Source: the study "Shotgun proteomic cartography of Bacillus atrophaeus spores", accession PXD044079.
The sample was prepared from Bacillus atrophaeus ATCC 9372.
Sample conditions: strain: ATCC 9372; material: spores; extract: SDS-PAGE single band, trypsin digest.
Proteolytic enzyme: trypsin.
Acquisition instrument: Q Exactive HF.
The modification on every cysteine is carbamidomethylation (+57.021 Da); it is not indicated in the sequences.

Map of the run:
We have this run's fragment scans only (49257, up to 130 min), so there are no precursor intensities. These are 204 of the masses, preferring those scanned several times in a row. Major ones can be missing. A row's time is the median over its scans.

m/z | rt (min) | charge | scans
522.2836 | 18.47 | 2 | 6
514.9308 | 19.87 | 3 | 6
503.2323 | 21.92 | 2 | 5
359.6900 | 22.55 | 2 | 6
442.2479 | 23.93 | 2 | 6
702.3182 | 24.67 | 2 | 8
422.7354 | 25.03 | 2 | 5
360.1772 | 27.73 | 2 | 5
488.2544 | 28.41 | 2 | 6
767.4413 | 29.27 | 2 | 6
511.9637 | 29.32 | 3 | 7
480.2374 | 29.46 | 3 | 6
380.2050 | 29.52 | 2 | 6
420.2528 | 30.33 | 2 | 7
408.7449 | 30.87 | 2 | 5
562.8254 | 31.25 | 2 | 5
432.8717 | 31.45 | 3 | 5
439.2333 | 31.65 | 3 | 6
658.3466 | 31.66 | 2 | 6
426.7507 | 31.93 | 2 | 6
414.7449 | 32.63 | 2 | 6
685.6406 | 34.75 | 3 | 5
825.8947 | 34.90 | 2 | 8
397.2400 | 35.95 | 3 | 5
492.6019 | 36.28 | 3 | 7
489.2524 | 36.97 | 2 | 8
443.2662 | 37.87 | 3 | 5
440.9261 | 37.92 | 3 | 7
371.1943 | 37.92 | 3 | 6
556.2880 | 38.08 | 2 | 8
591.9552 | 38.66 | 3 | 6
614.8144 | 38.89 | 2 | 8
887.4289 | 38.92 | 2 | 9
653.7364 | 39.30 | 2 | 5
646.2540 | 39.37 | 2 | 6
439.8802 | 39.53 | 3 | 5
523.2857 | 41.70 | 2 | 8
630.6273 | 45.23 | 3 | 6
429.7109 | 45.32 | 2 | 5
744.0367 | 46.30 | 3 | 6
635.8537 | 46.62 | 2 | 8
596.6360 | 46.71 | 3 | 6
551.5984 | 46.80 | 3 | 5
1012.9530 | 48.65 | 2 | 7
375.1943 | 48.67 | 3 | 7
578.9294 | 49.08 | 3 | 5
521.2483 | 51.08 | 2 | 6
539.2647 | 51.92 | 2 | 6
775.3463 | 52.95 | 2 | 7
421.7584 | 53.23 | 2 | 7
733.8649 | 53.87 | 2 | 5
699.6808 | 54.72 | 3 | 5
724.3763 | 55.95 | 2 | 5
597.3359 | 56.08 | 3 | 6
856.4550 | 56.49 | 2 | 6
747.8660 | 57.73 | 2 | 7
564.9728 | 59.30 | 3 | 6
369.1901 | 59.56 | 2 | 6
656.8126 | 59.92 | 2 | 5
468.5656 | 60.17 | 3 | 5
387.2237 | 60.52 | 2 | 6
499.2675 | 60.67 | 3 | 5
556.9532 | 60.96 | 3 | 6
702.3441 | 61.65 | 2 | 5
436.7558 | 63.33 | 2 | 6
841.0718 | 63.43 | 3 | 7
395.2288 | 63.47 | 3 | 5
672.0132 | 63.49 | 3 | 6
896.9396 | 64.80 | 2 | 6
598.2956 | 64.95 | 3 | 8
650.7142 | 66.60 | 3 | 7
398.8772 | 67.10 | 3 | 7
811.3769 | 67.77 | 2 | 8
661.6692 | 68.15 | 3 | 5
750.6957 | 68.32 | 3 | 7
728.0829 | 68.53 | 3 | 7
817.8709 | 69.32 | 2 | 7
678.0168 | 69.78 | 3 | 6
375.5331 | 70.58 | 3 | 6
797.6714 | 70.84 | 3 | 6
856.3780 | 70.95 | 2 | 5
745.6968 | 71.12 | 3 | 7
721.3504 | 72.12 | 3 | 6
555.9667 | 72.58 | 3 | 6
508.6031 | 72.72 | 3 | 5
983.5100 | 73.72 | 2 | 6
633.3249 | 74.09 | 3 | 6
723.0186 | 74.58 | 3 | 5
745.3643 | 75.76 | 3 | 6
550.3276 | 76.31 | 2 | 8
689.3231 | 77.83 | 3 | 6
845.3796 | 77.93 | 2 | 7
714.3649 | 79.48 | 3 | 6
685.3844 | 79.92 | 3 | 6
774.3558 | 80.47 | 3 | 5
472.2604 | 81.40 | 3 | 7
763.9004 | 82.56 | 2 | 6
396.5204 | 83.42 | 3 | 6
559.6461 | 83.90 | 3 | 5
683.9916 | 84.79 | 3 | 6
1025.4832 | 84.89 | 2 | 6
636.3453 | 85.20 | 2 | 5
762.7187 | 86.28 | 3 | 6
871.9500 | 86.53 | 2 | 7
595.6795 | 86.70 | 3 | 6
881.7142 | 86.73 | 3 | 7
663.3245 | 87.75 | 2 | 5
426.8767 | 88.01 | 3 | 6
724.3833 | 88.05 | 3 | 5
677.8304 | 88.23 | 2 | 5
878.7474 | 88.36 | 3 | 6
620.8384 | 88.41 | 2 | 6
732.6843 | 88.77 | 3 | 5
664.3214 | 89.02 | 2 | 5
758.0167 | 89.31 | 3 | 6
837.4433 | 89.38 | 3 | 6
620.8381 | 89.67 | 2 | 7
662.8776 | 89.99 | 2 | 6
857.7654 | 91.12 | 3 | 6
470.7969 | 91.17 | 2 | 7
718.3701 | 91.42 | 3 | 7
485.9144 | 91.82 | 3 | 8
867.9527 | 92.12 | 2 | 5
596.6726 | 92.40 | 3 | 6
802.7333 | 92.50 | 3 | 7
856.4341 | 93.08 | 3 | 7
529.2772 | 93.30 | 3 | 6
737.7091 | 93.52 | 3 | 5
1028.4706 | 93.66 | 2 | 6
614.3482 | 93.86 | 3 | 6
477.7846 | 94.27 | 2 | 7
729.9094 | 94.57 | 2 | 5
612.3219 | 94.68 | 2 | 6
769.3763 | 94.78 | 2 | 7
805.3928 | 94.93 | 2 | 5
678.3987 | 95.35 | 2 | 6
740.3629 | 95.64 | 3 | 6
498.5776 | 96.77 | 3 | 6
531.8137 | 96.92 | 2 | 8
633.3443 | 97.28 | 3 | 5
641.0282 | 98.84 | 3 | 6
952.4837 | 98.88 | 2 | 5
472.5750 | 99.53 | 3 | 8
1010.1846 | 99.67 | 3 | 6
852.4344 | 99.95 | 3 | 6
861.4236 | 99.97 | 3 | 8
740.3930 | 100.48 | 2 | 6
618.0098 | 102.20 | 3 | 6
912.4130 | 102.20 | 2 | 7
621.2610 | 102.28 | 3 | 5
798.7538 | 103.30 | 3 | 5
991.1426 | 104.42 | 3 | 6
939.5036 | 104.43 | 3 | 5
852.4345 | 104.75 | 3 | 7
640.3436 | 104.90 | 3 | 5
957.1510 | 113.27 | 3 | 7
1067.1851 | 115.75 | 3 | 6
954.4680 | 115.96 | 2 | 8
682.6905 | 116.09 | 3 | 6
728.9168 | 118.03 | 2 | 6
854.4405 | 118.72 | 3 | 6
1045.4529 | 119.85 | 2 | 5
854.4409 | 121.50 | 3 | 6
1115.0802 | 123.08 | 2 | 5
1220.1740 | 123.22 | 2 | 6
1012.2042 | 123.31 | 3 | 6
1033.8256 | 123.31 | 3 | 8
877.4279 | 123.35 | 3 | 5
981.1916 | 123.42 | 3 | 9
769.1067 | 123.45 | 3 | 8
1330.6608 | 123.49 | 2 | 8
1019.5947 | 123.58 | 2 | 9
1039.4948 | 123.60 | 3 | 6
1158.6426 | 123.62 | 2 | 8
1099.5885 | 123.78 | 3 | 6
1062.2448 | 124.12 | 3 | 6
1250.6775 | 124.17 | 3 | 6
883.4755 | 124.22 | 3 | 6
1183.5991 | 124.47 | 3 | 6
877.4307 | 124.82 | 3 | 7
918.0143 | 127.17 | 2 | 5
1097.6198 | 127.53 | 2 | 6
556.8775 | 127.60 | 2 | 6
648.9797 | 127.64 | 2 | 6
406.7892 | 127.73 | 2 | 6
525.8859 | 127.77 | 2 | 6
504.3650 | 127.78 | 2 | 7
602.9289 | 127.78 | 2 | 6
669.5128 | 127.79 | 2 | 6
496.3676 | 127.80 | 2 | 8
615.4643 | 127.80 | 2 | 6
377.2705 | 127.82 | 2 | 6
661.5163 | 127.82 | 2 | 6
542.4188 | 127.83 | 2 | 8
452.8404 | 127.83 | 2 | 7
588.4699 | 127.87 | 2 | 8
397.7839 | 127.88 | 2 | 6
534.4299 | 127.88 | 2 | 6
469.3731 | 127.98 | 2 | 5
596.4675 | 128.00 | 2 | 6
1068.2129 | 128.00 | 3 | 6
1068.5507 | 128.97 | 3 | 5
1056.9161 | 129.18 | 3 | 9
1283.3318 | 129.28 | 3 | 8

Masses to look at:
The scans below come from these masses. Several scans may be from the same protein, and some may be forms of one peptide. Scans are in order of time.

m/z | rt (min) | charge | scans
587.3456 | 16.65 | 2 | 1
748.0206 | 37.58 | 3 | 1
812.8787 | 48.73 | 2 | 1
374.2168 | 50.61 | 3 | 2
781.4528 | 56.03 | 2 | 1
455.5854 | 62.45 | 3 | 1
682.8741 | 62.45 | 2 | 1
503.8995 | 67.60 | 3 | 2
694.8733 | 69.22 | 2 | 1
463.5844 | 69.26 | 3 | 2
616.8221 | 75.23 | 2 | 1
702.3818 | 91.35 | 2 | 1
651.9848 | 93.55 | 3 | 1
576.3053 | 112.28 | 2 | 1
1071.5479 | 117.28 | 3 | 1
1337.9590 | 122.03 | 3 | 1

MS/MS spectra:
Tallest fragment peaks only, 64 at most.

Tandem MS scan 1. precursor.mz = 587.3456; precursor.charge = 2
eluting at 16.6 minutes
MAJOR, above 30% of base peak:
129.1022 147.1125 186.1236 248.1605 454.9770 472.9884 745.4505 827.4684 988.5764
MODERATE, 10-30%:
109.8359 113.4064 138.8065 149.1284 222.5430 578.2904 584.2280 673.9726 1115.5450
Annotated peaks: 147.1125: y(1) | 248.1605: y(2) | 745.4505: y(7) | 988.5764: y(9) | 186.1236: b(2) | 827.4684: b(8) | 129.1022: y(1)-H2O
Best candidate: GKDKEVGIVTK
Estimated probability: 99%
Protein: serine-type D-Ala-D-Ala carboxypeptidase (BATR1942_18660, A0ABM5M3G3)

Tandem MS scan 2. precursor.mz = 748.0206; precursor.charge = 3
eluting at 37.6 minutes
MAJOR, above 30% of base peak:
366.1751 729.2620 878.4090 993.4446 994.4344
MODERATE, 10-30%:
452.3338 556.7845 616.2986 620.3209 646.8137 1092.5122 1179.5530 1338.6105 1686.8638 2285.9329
Annotated peaks: 620.3209: y(6) | 878.4090: y(8) | 993.4446: y(9) | 1092.5122: y(10) | 1179.5530: y(11) | 366.1751: b(3) | 616.2986: b(12)-H2O^2
Best candidate: DLHGKQPEGTSVDEESEVSAK
Estimated probability: 90%
Protein: serine-type D-Ala-D-Ala carboxypeptidase (BATR1942_18660, A0ABM5M3G3)

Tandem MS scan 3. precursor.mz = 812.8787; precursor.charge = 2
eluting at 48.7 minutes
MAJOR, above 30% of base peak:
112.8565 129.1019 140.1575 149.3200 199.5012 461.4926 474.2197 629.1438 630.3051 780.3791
Annotated peaks: 129.1019: y(1)-H2O
Best candidate: KMLNYAFDNFSM[Oxidation]K
Estimated probability: 35%
Alternatives: KM[Oxidation]LNYAFDNFSMK, probability 25%; something else, probability 40%
Localization is not certain.
Protein: serine-type D-Ala-D-Ala carboxypeptidase (BATR1942_18660, A0ABM5M3G3), if the peptide is right

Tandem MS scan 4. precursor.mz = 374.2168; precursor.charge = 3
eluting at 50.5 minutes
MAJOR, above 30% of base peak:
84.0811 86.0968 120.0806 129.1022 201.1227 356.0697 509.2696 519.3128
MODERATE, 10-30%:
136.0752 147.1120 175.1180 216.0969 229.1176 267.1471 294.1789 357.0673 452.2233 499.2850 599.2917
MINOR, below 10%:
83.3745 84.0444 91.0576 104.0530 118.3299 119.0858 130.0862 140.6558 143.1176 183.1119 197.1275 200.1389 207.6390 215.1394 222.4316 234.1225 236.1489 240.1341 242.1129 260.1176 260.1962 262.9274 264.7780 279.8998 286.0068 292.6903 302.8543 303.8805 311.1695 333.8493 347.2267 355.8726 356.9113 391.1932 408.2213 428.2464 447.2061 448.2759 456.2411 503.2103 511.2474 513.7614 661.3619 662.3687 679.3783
Annotated peaks: 147.1120: y(1) | 294.1789: y(2) | 408.2213: y(3) | 509.2696: y(4) | 679.3783: y(6) | 200.1389: b(2) | 499.2850: b(5) | 129.1022: y(1)-H2O | 130.0862: y(1)-NH3 | 391.1932: y(3)-NH3 | 661.3619: y(6)-H2O | 183.1119: b(2)-NH3 | 311.1695: b(3)-H2O | 428.2464: internal KELG | 84.0444: imm(E-H2O) | 84.0811: imm(K-NH3) | 86.0968: imm(L/I) | 120.0806: imm(F)
Best candidate: AKELGLTNFK
Estimated probability: 99%
Protein: serine-type D-Ala-D-Ala carboxypeptidase (BATR1942_18660, A0ABM5M3G3)

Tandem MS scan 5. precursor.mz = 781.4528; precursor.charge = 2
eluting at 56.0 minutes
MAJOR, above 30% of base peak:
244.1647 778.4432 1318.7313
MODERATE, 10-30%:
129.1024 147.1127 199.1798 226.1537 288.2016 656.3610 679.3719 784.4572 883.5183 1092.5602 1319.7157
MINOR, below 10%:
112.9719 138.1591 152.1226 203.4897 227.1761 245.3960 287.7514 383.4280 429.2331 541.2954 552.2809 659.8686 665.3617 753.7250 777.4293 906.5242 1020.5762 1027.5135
Annotated peaks: 147.1127: y(1) | 244.1647: y(2) | 656.3610: y(6) | 784.4572: y(7) | 883.5183: y(8) | 1020.5762: y(9) | 227.1761: b(2) | 429.2331: b(4) | 679.3719: b(6) | 778.4432: b(7) | 906.5242: b(8) | 1318.7313: b(12) | 659.8686: b(12)^2 | 129.1024: y(1)-H2O | 226.1537: y(2)-H2O | 541.2954: y(5)-H2O | 199.1798: a(2)
Best candidate: IISDLHVKPSIDPK
Estimated probability: 99%
Protein: NH(3)-dependent NAD(+) synthetase (nadE, A0ABN3ZMI8)

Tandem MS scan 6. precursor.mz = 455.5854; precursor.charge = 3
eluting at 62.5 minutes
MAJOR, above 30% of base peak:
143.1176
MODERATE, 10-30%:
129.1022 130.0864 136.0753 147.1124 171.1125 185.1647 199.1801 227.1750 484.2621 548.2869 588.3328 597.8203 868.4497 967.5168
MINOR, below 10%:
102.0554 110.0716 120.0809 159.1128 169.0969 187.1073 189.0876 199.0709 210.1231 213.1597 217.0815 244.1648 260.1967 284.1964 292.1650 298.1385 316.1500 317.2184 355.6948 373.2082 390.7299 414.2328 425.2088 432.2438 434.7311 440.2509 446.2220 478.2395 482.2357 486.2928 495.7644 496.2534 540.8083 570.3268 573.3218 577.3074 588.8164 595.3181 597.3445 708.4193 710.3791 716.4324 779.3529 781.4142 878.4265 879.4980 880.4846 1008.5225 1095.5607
Annotated peaks: 147.1124: y(1) | 260.1967: y(2) | 317.2184: y(3) | 159.1128: y(3)^2 | 432.2438: y(4) | 588.3328: y(6) | 716.4324: y(7) | 879.4980: y(8) | 440.2509: y(8)^2 | 1008.5225: y(9) | 1095.5607: y(10) | 548.2869: y(10)^2 | 597.8203: y(11)^2 | 171.1125: b(2) | 129.1022: y(1)-H2O | 130.0864: y(1)-NH3 | 414.2328: y(4)-H2O | 570.3268: y(6)-H2O | 495.7644: y(9)-H2O^2 | 496.2534: y(9)-NH3^2 | 588.8164: y(11)-H2O^2 | 143.1176: a(2) | 169.0969: internal VS-H2O | 185.1647: internal LV-CO | 187.1073: internal VS | 189.0876: internal SE-CO | 199.0709: internal SE-H2O | 213.1597: internal LV | 217.0815: internal SE | 292.1650: internal YK | 298.1385: internal VSE-H2O | 316.1500: internal VSE | 102.0554: imm(E) | 136.0753: imm(Y)
Best candidate: GLVSEYKGVDGLK
Estimated probability: 99%
Protein: serine-type D-Ala-D-Ala carboxypeptidase (BATR1942_18660, A0ABM5M3G3)
Probable co-eluting peptide: AVLIVSAHSLPEK (3+), giving 284.1964: b(3) | 373.2082: y(3) | 486.2928: y(4) | 573.3218: y(5) | 710.3791: y(6) | 781.4142: y(7) | 868.4497: y(8) | 967.5168: y(9)

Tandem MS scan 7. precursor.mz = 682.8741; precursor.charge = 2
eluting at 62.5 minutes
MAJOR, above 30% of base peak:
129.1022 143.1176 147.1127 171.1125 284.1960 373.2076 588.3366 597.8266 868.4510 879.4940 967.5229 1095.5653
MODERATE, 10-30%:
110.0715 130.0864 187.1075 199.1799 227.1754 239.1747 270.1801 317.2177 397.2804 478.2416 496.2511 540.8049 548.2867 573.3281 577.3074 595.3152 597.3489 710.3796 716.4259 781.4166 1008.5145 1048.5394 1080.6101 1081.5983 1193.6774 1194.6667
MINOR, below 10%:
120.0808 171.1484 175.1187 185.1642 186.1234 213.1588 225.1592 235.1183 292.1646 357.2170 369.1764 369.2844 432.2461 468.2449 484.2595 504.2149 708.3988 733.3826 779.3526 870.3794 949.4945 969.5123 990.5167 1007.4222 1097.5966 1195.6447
Same neutral mass as scan 6, at another charge and at about the same time. Shared peaks include that scan's y(3), y(4), y(6), y(7), y(8), y(10), y(10)^2 and y(11)^2.
Annotated peaks: 147.1127: y(1) | 317.2177: y(3) | 432.2461: y(4) | 588.3366: y(6) | 716.4259: y(7) | 879.4940: y(8) | 1095.5653: y(10) | 548.2867: y(10)^2 | 597.8266: y(11)^2 | 171.1125: b(2) | 270.1801: b(3) | 357.2170: b(4) | 1048.5394: b(10) | 129.1022: y(1)-H2O | 130.0864: y(1)-NH3 | 990.5167: y(9)-H2O | 496.2511: y(9)-NH3^2 | 468.2449: b(5)-H2O | 143.1176: a(2) | 185.1642: internal LV-CO | 186.1234: internal KG | 187.1075: internal VS | 213.1588: internal LV | 292.1646: internal YK
Best candidate: GLVSEYKGVDGLK
Estimated probability: 99%
Protein: serine-type D-Ala-D-Ala carboxypeptidase (BATR1942_18660, A0ABM5M3G3)
Probable co-eluting peptide: AVLIVSAHSLPEK (2+), giving 284.1960: b(3) | 373.2076: y(3) | 397.2804: b(4) | 573.3281: y(5) | 710.3796: y(6) | 781.4166: y(7) | 868.4510: y(8) | 967.5229: y(9) | 1080.6101: y(10)

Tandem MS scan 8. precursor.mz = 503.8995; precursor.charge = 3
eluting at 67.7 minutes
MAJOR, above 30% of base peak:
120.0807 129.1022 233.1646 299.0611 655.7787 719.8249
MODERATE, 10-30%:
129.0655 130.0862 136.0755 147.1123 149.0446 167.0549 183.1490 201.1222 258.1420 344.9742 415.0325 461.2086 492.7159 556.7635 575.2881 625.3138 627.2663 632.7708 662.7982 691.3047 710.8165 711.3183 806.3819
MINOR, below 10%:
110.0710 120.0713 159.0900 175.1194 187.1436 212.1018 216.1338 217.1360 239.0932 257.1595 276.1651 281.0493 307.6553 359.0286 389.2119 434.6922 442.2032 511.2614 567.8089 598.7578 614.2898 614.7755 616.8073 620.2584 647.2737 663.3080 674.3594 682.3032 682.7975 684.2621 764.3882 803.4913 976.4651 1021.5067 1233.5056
Annotated peaks: 147.1123: y(1) | 691.3047: y(11)^2 | 614.2898: b(6) | 129.1022: y(1)-H2O | 130.0862: y(1)-NH3 | 632.7708: y(10)-H2O^2 | 682.3032: y(11)-H2O^2 | 682.7975: y(11)-NH3^2 | 120.0807: imm(F) | 159.0900: imm(W)
Best candidate: QVPASMFDDWWK
Estimated probability: 90%
Protein: NH(3)-dependent NAD(+) synthetase (nadE, A0ABN3ZMI8)

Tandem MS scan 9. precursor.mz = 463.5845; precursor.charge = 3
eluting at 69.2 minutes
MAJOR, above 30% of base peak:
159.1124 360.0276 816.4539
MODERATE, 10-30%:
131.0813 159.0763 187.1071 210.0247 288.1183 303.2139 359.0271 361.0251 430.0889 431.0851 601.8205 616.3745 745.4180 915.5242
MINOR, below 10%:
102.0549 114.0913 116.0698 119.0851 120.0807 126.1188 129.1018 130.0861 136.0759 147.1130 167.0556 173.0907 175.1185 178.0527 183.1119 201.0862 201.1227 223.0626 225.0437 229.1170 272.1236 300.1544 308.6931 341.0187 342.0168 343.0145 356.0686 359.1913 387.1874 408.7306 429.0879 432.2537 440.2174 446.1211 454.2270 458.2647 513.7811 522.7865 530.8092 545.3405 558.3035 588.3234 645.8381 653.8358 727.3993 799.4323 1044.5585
Annotated peaks: 175.1185: y(1) | 303.2139: y(2) | 432.2537: y(3) | 545.3405: y(4) | 616.3745: y(5) | 308.6931: y(5)^2 | 745.4180: y(6) | 816.4539: y(7) | 408.7306: y(7)^2 | 915.5242: y(8) | 458.2647: y(8)^2 | 1044.5585: y(9) | 522.7865: y(9)^2 | 558.3035: y(10)^2 | 601.8205: y(11)^2 | 187.1071: b(2) | 799.4323: y(7)-NH3 | 513.7811: y(9)-H2O^2 | 159.1124: a(2) | 131.0813: internal SA-CO | 159.0763: internal SA | 173.0907: internal AE-CO | 201.0862: internal AE | 201.1227: internal EV-CO | 229.1170: internal EV | 272.1236: internal AEA | 288.1183: internal SAE | 300.1544: internal AEV | 387.1874: internal VSAE | 102.0549: imm(E)
Best candidate: SVSAEVAEAIEKR
Estimated probability: 99%
Protein: NH(3)-dependent NAD(+) synthetase (nadE, A0ABN3ZMI8)

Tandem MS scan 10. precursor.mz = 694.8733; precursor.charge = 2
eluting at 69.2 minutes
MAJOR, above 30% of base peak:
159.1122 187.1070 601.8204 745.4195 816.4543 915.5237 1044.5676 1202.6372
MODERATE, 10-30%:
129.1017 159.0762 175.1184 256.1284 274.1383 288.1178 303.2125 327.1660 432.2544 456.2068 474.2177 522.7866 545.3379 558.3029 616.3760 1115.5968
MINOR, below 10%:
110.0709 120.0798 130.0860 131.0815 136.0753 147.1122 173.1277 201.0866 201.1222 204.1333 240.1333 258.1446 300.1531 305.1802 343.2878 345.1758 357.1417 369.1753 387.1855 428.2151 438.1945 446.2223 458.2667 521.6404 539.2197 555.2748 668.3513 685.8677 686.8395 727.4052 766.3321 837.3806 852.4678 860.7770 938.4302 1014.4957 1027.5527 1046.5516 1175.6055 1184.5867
The same neutral mass as scan 9, at another charge and at about the same time. Shared peaks include that scan's y(6), y(7), y(8), y(8)^2, y(9), y(9)^2, y(10)^2 and y(11)^2.
Annotated peaks: 175.1184: y(1) | 303.2125: y(2) | 432.2544: y(3) | 545.3379: y(4) | 616.3760: y(5) | 745.4195: y(6) | 816.4543: y(7) | 915.5237: y(8) | 458.2667: y(8)^2 | 1044.5676: y(9) | 522.7866: y(9)^2 | 1115.5968: y(10) | 558.3029: y(10)^2 | 1202.6372: y(11) | 601.8204: y(11)^2 | 187.1070: b(2) | 274.1383: b(3) | 345.1758: b(4) | 474.2177: b(5) | 727.4052: y(6)-H2O | 256.1284: b(3)-H2O | 327.1660: b(4)-H2O | 456.2068: b(5)-H2O | 555.2748: b(6)-H2O | 159.1122: a(2) | 446.2223: a(5) | 685.8677: precursor-H2O^2 | 131.0815: internal SA-CO | 159.0762: internal SA | 201.0866: internal AE | 240.1333: internal EK-H2O | 258.1446: internal EK | 288.1178: internal SAE | 300.1531: internal AEV | 387.1855: internal VSAE
Best candidate: SVSAEVAEAIEKR
Estimated probability: 99%
Protein: NH(3)-dependent NAD(+) synthetase (nadE, A0ABN3ZMI8)

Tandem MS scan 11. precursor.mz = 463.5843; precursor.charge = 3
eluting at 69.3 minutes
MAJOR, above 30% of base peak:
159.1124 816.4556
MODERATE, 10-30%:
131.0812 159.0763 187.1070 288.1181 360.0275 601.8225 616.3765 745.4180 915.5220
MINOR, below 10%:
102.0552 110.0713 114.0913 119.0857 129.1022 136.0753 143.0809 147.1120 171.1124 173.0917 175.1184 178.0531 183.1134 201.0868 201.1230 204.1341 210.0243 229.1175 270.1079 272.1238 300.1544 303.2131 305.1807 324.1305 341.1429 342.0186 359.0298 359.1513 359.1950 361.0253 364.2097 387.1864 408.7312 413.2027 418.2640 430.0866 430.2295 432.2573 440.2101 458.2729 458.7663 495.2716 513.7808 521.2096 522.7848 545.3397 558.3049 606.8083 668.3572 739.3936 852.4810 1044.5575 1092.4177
Same precursor as scan 9 and at about the same time. Shared peaks include that scan's y(6), y(7), y(7)^2, y(8), y(9), y(9)^2, y(10)^2 and y(11)^2.
Annotated peaks: 175.1184: y(1) | 303.2131: y(2) | 432.2573: y(3) | 545.3397: y(4) | 616.3765: y(5) | 745.4180: y(6) | 816.4556: y(7) | 408.7312: y(7)^2 | 915.5220: y(8) | 1044.5575: y(9) | 522.7848: y(9)^2 | 558.3049: y(10)^2 | 601.8225: y(11)^2 | 187.1070: b(2) | 364.2097: y(6)-H2O^2 | 513.7808: y(9)-H2O^2 | 159.1124: a(2) | 131.0812: internal SA-CO | 159.0763: internal SA | 171.1124: internal VA | 173.0917: internal AE-CO | 201.0868: internal AE | 201.1230: internal EV-CO | 229.1175: internal EV | 270.1079: internal SAE-H2O | 272.1238: internal AEA | 288.1181: internal SAE | 300.1544: internal AEV | 387.1864: internal VSAE | 102.0552: imm(E)
Best candidate: SVSAEVAEAIEKR
Estimated probability: 99%
Protein: NH(3)-dependent NAD(+) synthetase (nadE, A0ABN3ZMI8)

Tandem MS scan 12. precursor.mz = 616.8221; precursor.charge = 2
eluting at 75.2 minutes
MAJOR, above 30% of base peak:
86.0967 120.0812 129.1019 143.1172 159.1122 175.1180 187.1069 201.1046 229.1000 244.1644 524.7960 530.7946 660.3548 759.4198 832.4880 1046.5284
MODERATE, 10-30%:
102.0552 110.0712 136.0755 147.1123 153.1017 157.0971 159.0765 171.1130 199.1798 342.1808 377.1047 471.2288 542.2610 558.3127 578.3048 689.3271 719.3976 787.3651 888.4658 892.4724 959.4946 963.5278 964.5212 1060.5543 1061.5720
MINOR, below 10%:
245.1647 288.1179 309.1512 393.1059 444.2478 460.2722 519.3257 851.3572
Compared with scan 11, this peptide measures about 156.10 Da lighter. Shared peaks include scan 11's b(2). Shifted by that mass: that scan's y(2) to 147.1123 (y(1) here), y(5) to 460.2722 (y(4) here), y(7) to 660.3548 (y(6) here), y(8) to 759.4198 (y(7) here), y(9) to 888.4658 (y(8) here).
Annotated peaks: 147.1123: y(1) | 460.2722: y(4) | 660.3548: y(6) | 759.4198: y(7) | 888.4658: y(8) | 959.4946: y(9) | 1046.5284: y(10) | 187.1069: b(2) | 129.1019: y(1)-H2O | 159.1122: a(2) | 288.1179: internal SAE | 86.0967: imm(L/I) | 102.0552: imm(E)
Best candidate: SVSAEVAEAIEK
Estimated probability: 99%
Protein: NH(3)-dependent NAD(+) synthetase (nadE, A0ABN3ZMI8)

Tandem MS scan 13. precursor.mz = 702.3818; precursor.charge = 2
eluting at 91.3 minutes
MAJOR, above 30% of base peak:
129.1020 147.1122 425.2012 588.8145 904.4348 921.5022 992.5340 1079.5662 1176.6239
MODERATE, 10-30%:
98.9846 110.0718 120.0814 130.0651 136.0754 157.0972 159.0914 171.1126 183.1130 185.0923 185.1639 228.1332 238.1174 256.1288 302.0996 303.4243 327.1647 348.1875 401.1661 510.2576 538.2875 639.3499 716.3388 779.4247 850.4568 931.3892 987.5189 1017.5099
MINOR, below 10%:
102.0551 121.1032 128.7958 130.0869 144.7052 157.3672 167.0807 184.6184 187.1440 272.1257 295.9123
Annotated peaks: 147.1122: y(1) | 425.2012: y(3) | 538.2875: y(4) | 779.4247: y(6) | 850.4568: y(7) | 921.5022: y(8) | 992.5340: y(9) | 1079.5662: y(10) | 1176.6239: y(11) | 588.8145: y(11)^2 | 228.1332: b(3) | 129.1020: y(1)-H2O | 130.0869: y(1)-NH3 | 157.0972: internal GV | 167.0807: internal PS-H2O | 185.0923: internal PS | 238.1174: internal PSA-H2O | 256.1288: internal PSA | 327.1647: internal PSAA | 136.0754: imm(Y)
Best candidate: AGVPSAAAQLLYDK
Estimated probability: 99%
Protein: UvrABC system protein C (uvrC, A0ABM5LZI5)

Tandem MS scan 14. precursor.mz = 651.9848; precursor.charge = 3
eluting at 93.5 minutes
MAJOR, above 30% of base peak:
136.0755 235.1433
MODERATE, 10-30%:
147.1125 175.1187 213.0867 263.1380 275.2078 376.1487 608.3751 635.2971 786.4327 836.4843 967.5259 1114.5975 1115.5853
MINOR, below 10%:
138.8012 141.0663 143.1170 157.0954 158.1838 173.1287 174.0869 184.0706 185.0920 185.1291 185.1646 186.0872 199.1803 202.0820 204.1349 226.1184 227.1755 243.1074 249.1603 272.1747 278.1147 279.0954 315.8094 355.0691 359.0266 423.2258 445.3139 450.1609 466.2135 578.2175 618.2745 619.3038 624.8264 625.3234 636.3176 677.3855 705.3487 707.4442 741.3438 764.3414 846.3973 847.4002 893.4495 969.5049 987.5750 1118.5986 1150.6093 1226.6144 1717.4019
Annotated peaks: 147.1125: y(1) | 275.2078: y(2) | 445.3139: y(4) | 608.3751: y(5) | 707.4442: y(6) | 836.4843: y(7) | 967.5259: y(8) | 1114.5975: y(9) | 846.3973: y(14)^2 | 263.1380: b(2) | 235.1433: a(2) | 157.0954: internal VG | 243.1074: internal NQ | 278.1147: internal YN | 279.0954: internal DY | 450.1609: internal GDYN | 136.0755: imm(Y)
Best candidate: YVGDYNQFMEVYAVKK
Estimated probability: 99%
Protein: ABC efflux transporter ATP-binding protein (BATR1942_01305, A0ABN3Z5I5)

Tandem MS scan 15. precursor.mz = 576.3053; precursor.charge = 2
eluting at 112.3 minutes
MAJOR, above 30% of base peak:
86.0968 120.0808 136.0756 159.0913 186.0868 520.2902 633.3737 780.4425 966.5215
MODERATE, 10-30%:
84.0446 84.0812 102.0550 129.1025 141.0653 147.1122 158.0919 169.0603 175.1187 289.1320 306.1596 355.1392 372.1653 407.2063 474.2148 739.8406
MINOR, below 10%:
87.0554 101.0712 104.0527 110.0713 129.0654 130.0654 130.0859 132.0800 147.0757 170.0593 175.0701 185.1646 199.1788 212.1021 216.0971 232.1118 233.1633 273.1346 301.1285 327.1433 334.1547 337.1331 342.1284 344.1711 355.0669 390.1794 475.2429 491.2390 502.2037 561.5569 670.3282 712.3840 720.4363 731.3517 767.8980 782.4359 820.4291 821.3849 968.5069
Annotated peaks: 175.1187: y(1) | 306.1596: y(2) | 407.2063: y(3) | 520.2902: y(4) | 633.3737: y(5) | 780.4425: y(6) | 966.5215: y(7) | 186.0868: b(2) | 372.1653: b(3) | 289.1320: y(2)-NH3 | 390.1794: y(3)-NH3 | 169.0603: b(2)-NH3 | 355.1392: b(3)-NH3 | 502.2037: b(4)-NH3 | 158.0919: a(2) | 344.1711: a(3) | 273.1346: internal NW-CO | 301.1285: internal NW | 334.1547: internal WF | 86.0968: imm(L/I) | 87.0554: imm(N) | 104.0527: imm(M) | 120.0808: imm(F) | 159.0913: imm(W)
Best candidate: ANWFILTMR
Estimated probability: 99%
Protein: serine-type D-Ala-D-Ala carboxypeptidase (BATR1942_18660, A0ABM5M3G3)

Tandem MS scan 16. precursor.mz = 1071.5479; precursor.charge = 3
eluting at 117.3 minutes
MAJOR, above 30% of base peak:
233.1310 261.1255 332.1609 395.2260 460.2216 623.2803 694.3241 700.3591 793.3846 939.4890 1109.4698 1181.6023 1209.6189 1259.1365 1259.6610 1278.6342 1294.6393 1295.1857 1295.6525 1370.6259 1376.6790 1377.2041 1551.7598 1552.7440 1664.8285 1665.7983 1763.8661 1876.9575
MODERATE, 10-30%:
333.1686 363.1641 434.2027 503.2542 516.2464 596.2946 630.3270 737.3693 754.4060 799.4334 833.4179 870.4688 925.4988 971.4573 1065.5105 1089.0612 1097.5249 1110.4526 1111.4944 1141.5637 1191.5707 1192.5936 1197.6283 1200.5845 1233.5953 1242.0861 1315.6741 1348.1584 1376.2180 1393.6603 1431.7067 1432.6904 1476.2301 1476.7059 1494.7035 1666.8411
Annotated peaks: 395.2260: y(3) | 700.3591: y(6) | 799.4334: y(7) | 870.4688: y(8) | 1141.5637: y(11) | 1278.6342: y(12) | 1393.6603: y(13) | 1494.7035: y(14) | 1551.7598: y(15) | 1664.8285: y(16) | 1763.8661: y(17) | 1876.9575: y(18) | 1209.6189: y(24)^2 | 1259.1365: y(25)^2 | 1294.6393: y(26)^2 | 1376.2180: y(27)^2 | 261.1255: b(2) | 332.1609: b(3) | 460.2216: b(4) | 623.2803: b(5) | 694.3241: b(6) | 793.3846: b(7) | 1476.7059: y(14)-H2O | 1200.5845: y(24)-H2O^2 | 1431.7067: y(28)-NH3^2 | 1097.5249: b(22)-H2O^2 | 233.1310: a(2) | 363.1641: internal AQY | 434.2027: internal AQYA
Best candidate: M[Oxidation]IAQYAVGGQEGLLVLGTDHAAEAVTGFFTK as its M+2 isotope
Estimated probability: 99%
Protein: NH(3)-dependent NAD(+) synthetase (nadE, A0ABN3ZMI8)

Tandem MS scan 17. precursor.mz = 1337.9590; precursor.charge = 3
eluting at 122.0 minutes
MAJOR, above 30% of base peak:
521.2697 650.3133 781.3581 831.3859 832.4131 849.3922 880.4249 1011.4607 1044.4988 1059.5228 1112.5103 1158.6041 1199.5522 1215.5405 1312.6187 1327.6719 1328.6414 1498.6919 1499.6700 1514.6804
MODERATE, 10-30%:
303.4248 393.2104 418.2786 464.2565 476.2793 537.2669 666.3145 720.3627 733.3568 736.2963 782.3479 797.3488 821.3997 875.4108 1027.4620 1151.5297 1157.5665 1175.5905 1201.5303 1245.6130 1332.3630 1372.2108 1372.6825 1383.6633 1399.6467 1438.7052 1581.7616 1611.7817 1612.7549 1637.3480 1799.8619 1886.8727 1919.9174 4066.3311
Annotated peaks: -
Best candidate: unassigned

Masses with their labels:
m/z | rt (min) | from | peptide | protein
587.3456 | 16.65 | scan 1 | GKDKEVGIVTK | serine-type D-Ala-D-Ala carboxypeptidase (A0ABM5M3G3)
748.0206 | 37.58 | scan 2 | DLHGKQPEGTSVDEESEVSAK | serine-type D-Ala-D-Ala carboxypeptidase (A0ABM5M3G3)
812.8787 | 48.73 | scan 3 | KMLNYAFDNFSM[Oxidation]K (only a guess) | serine-type D-Ala-D-Ala carboxypeptidase (A0ABM5M3G3), if the peptide is right
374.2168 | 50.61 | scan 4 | AKELGLTNFK | serine-type D-Ala-D-Ala carboxypeptidase (A0ABM5M3G3)
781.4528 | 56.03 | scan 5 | IISDLHVKPSIDPK | nadE
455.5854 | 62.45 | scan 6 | GLVSEYKGVDGLK | serine-type D-Ala-D-Ala carboxypeptidase (A0ABM5M3G3)
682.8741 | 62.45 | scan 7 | GLVSEYKGVDGLK | serine-type D-Ala-D-Ala carboxypeptidase (A0ABM5M3G3)
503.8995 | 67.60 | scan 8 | QVPASMFDDWWK | nadE
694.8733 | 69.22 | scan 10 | SVSAEVAEAIEKR | nadE
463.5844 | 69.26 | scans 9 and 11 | SVSAEVAEAIEKR | nadE
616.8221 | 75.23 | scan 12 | SVSAEVAEAIEK | nadE
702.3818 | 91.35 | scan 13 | AGVPSAAAQLLYDK | uvrC
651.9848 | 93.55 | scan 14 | YVGDYNQFMEVYAVKK | ABC efflux transporter ATP-binding protein (A0ABN3Z5I5)
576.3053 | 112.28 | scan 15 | ANWFILTMR | serine-type D-Ala-D-Ala carboxypeptidase (A0ABM5M3G3)
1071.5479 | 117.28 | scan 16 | M[Oxidation]IAQYAVGGQEGLLVLGTDHAAEAVTGFFTK as its M+2 isotope | nadE
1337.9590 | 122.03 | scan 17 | unknown | -

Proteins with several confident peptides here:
- Scans 1, 2, 4, 6, 7 and 15: 5 peptides of serine-type D-Ala-D-Ala carboxypeptidase (BATR1942_18660, A0ABM5M3G3). These scans cover residues 158-167, 178-198, 244-256, 331-341 and 412-420 of its 441 residues. Scan 3 may belong here too.
- Scans 5, 8, 9, 10, 11, 12 and 16: 5 peptides of NH(3)-dependent NAD(+) synthetase (nadE, A0ABN3ZMI8). These scans cover residues 7-20, 141-171, 240-252 and 261-272 of its 272 residues.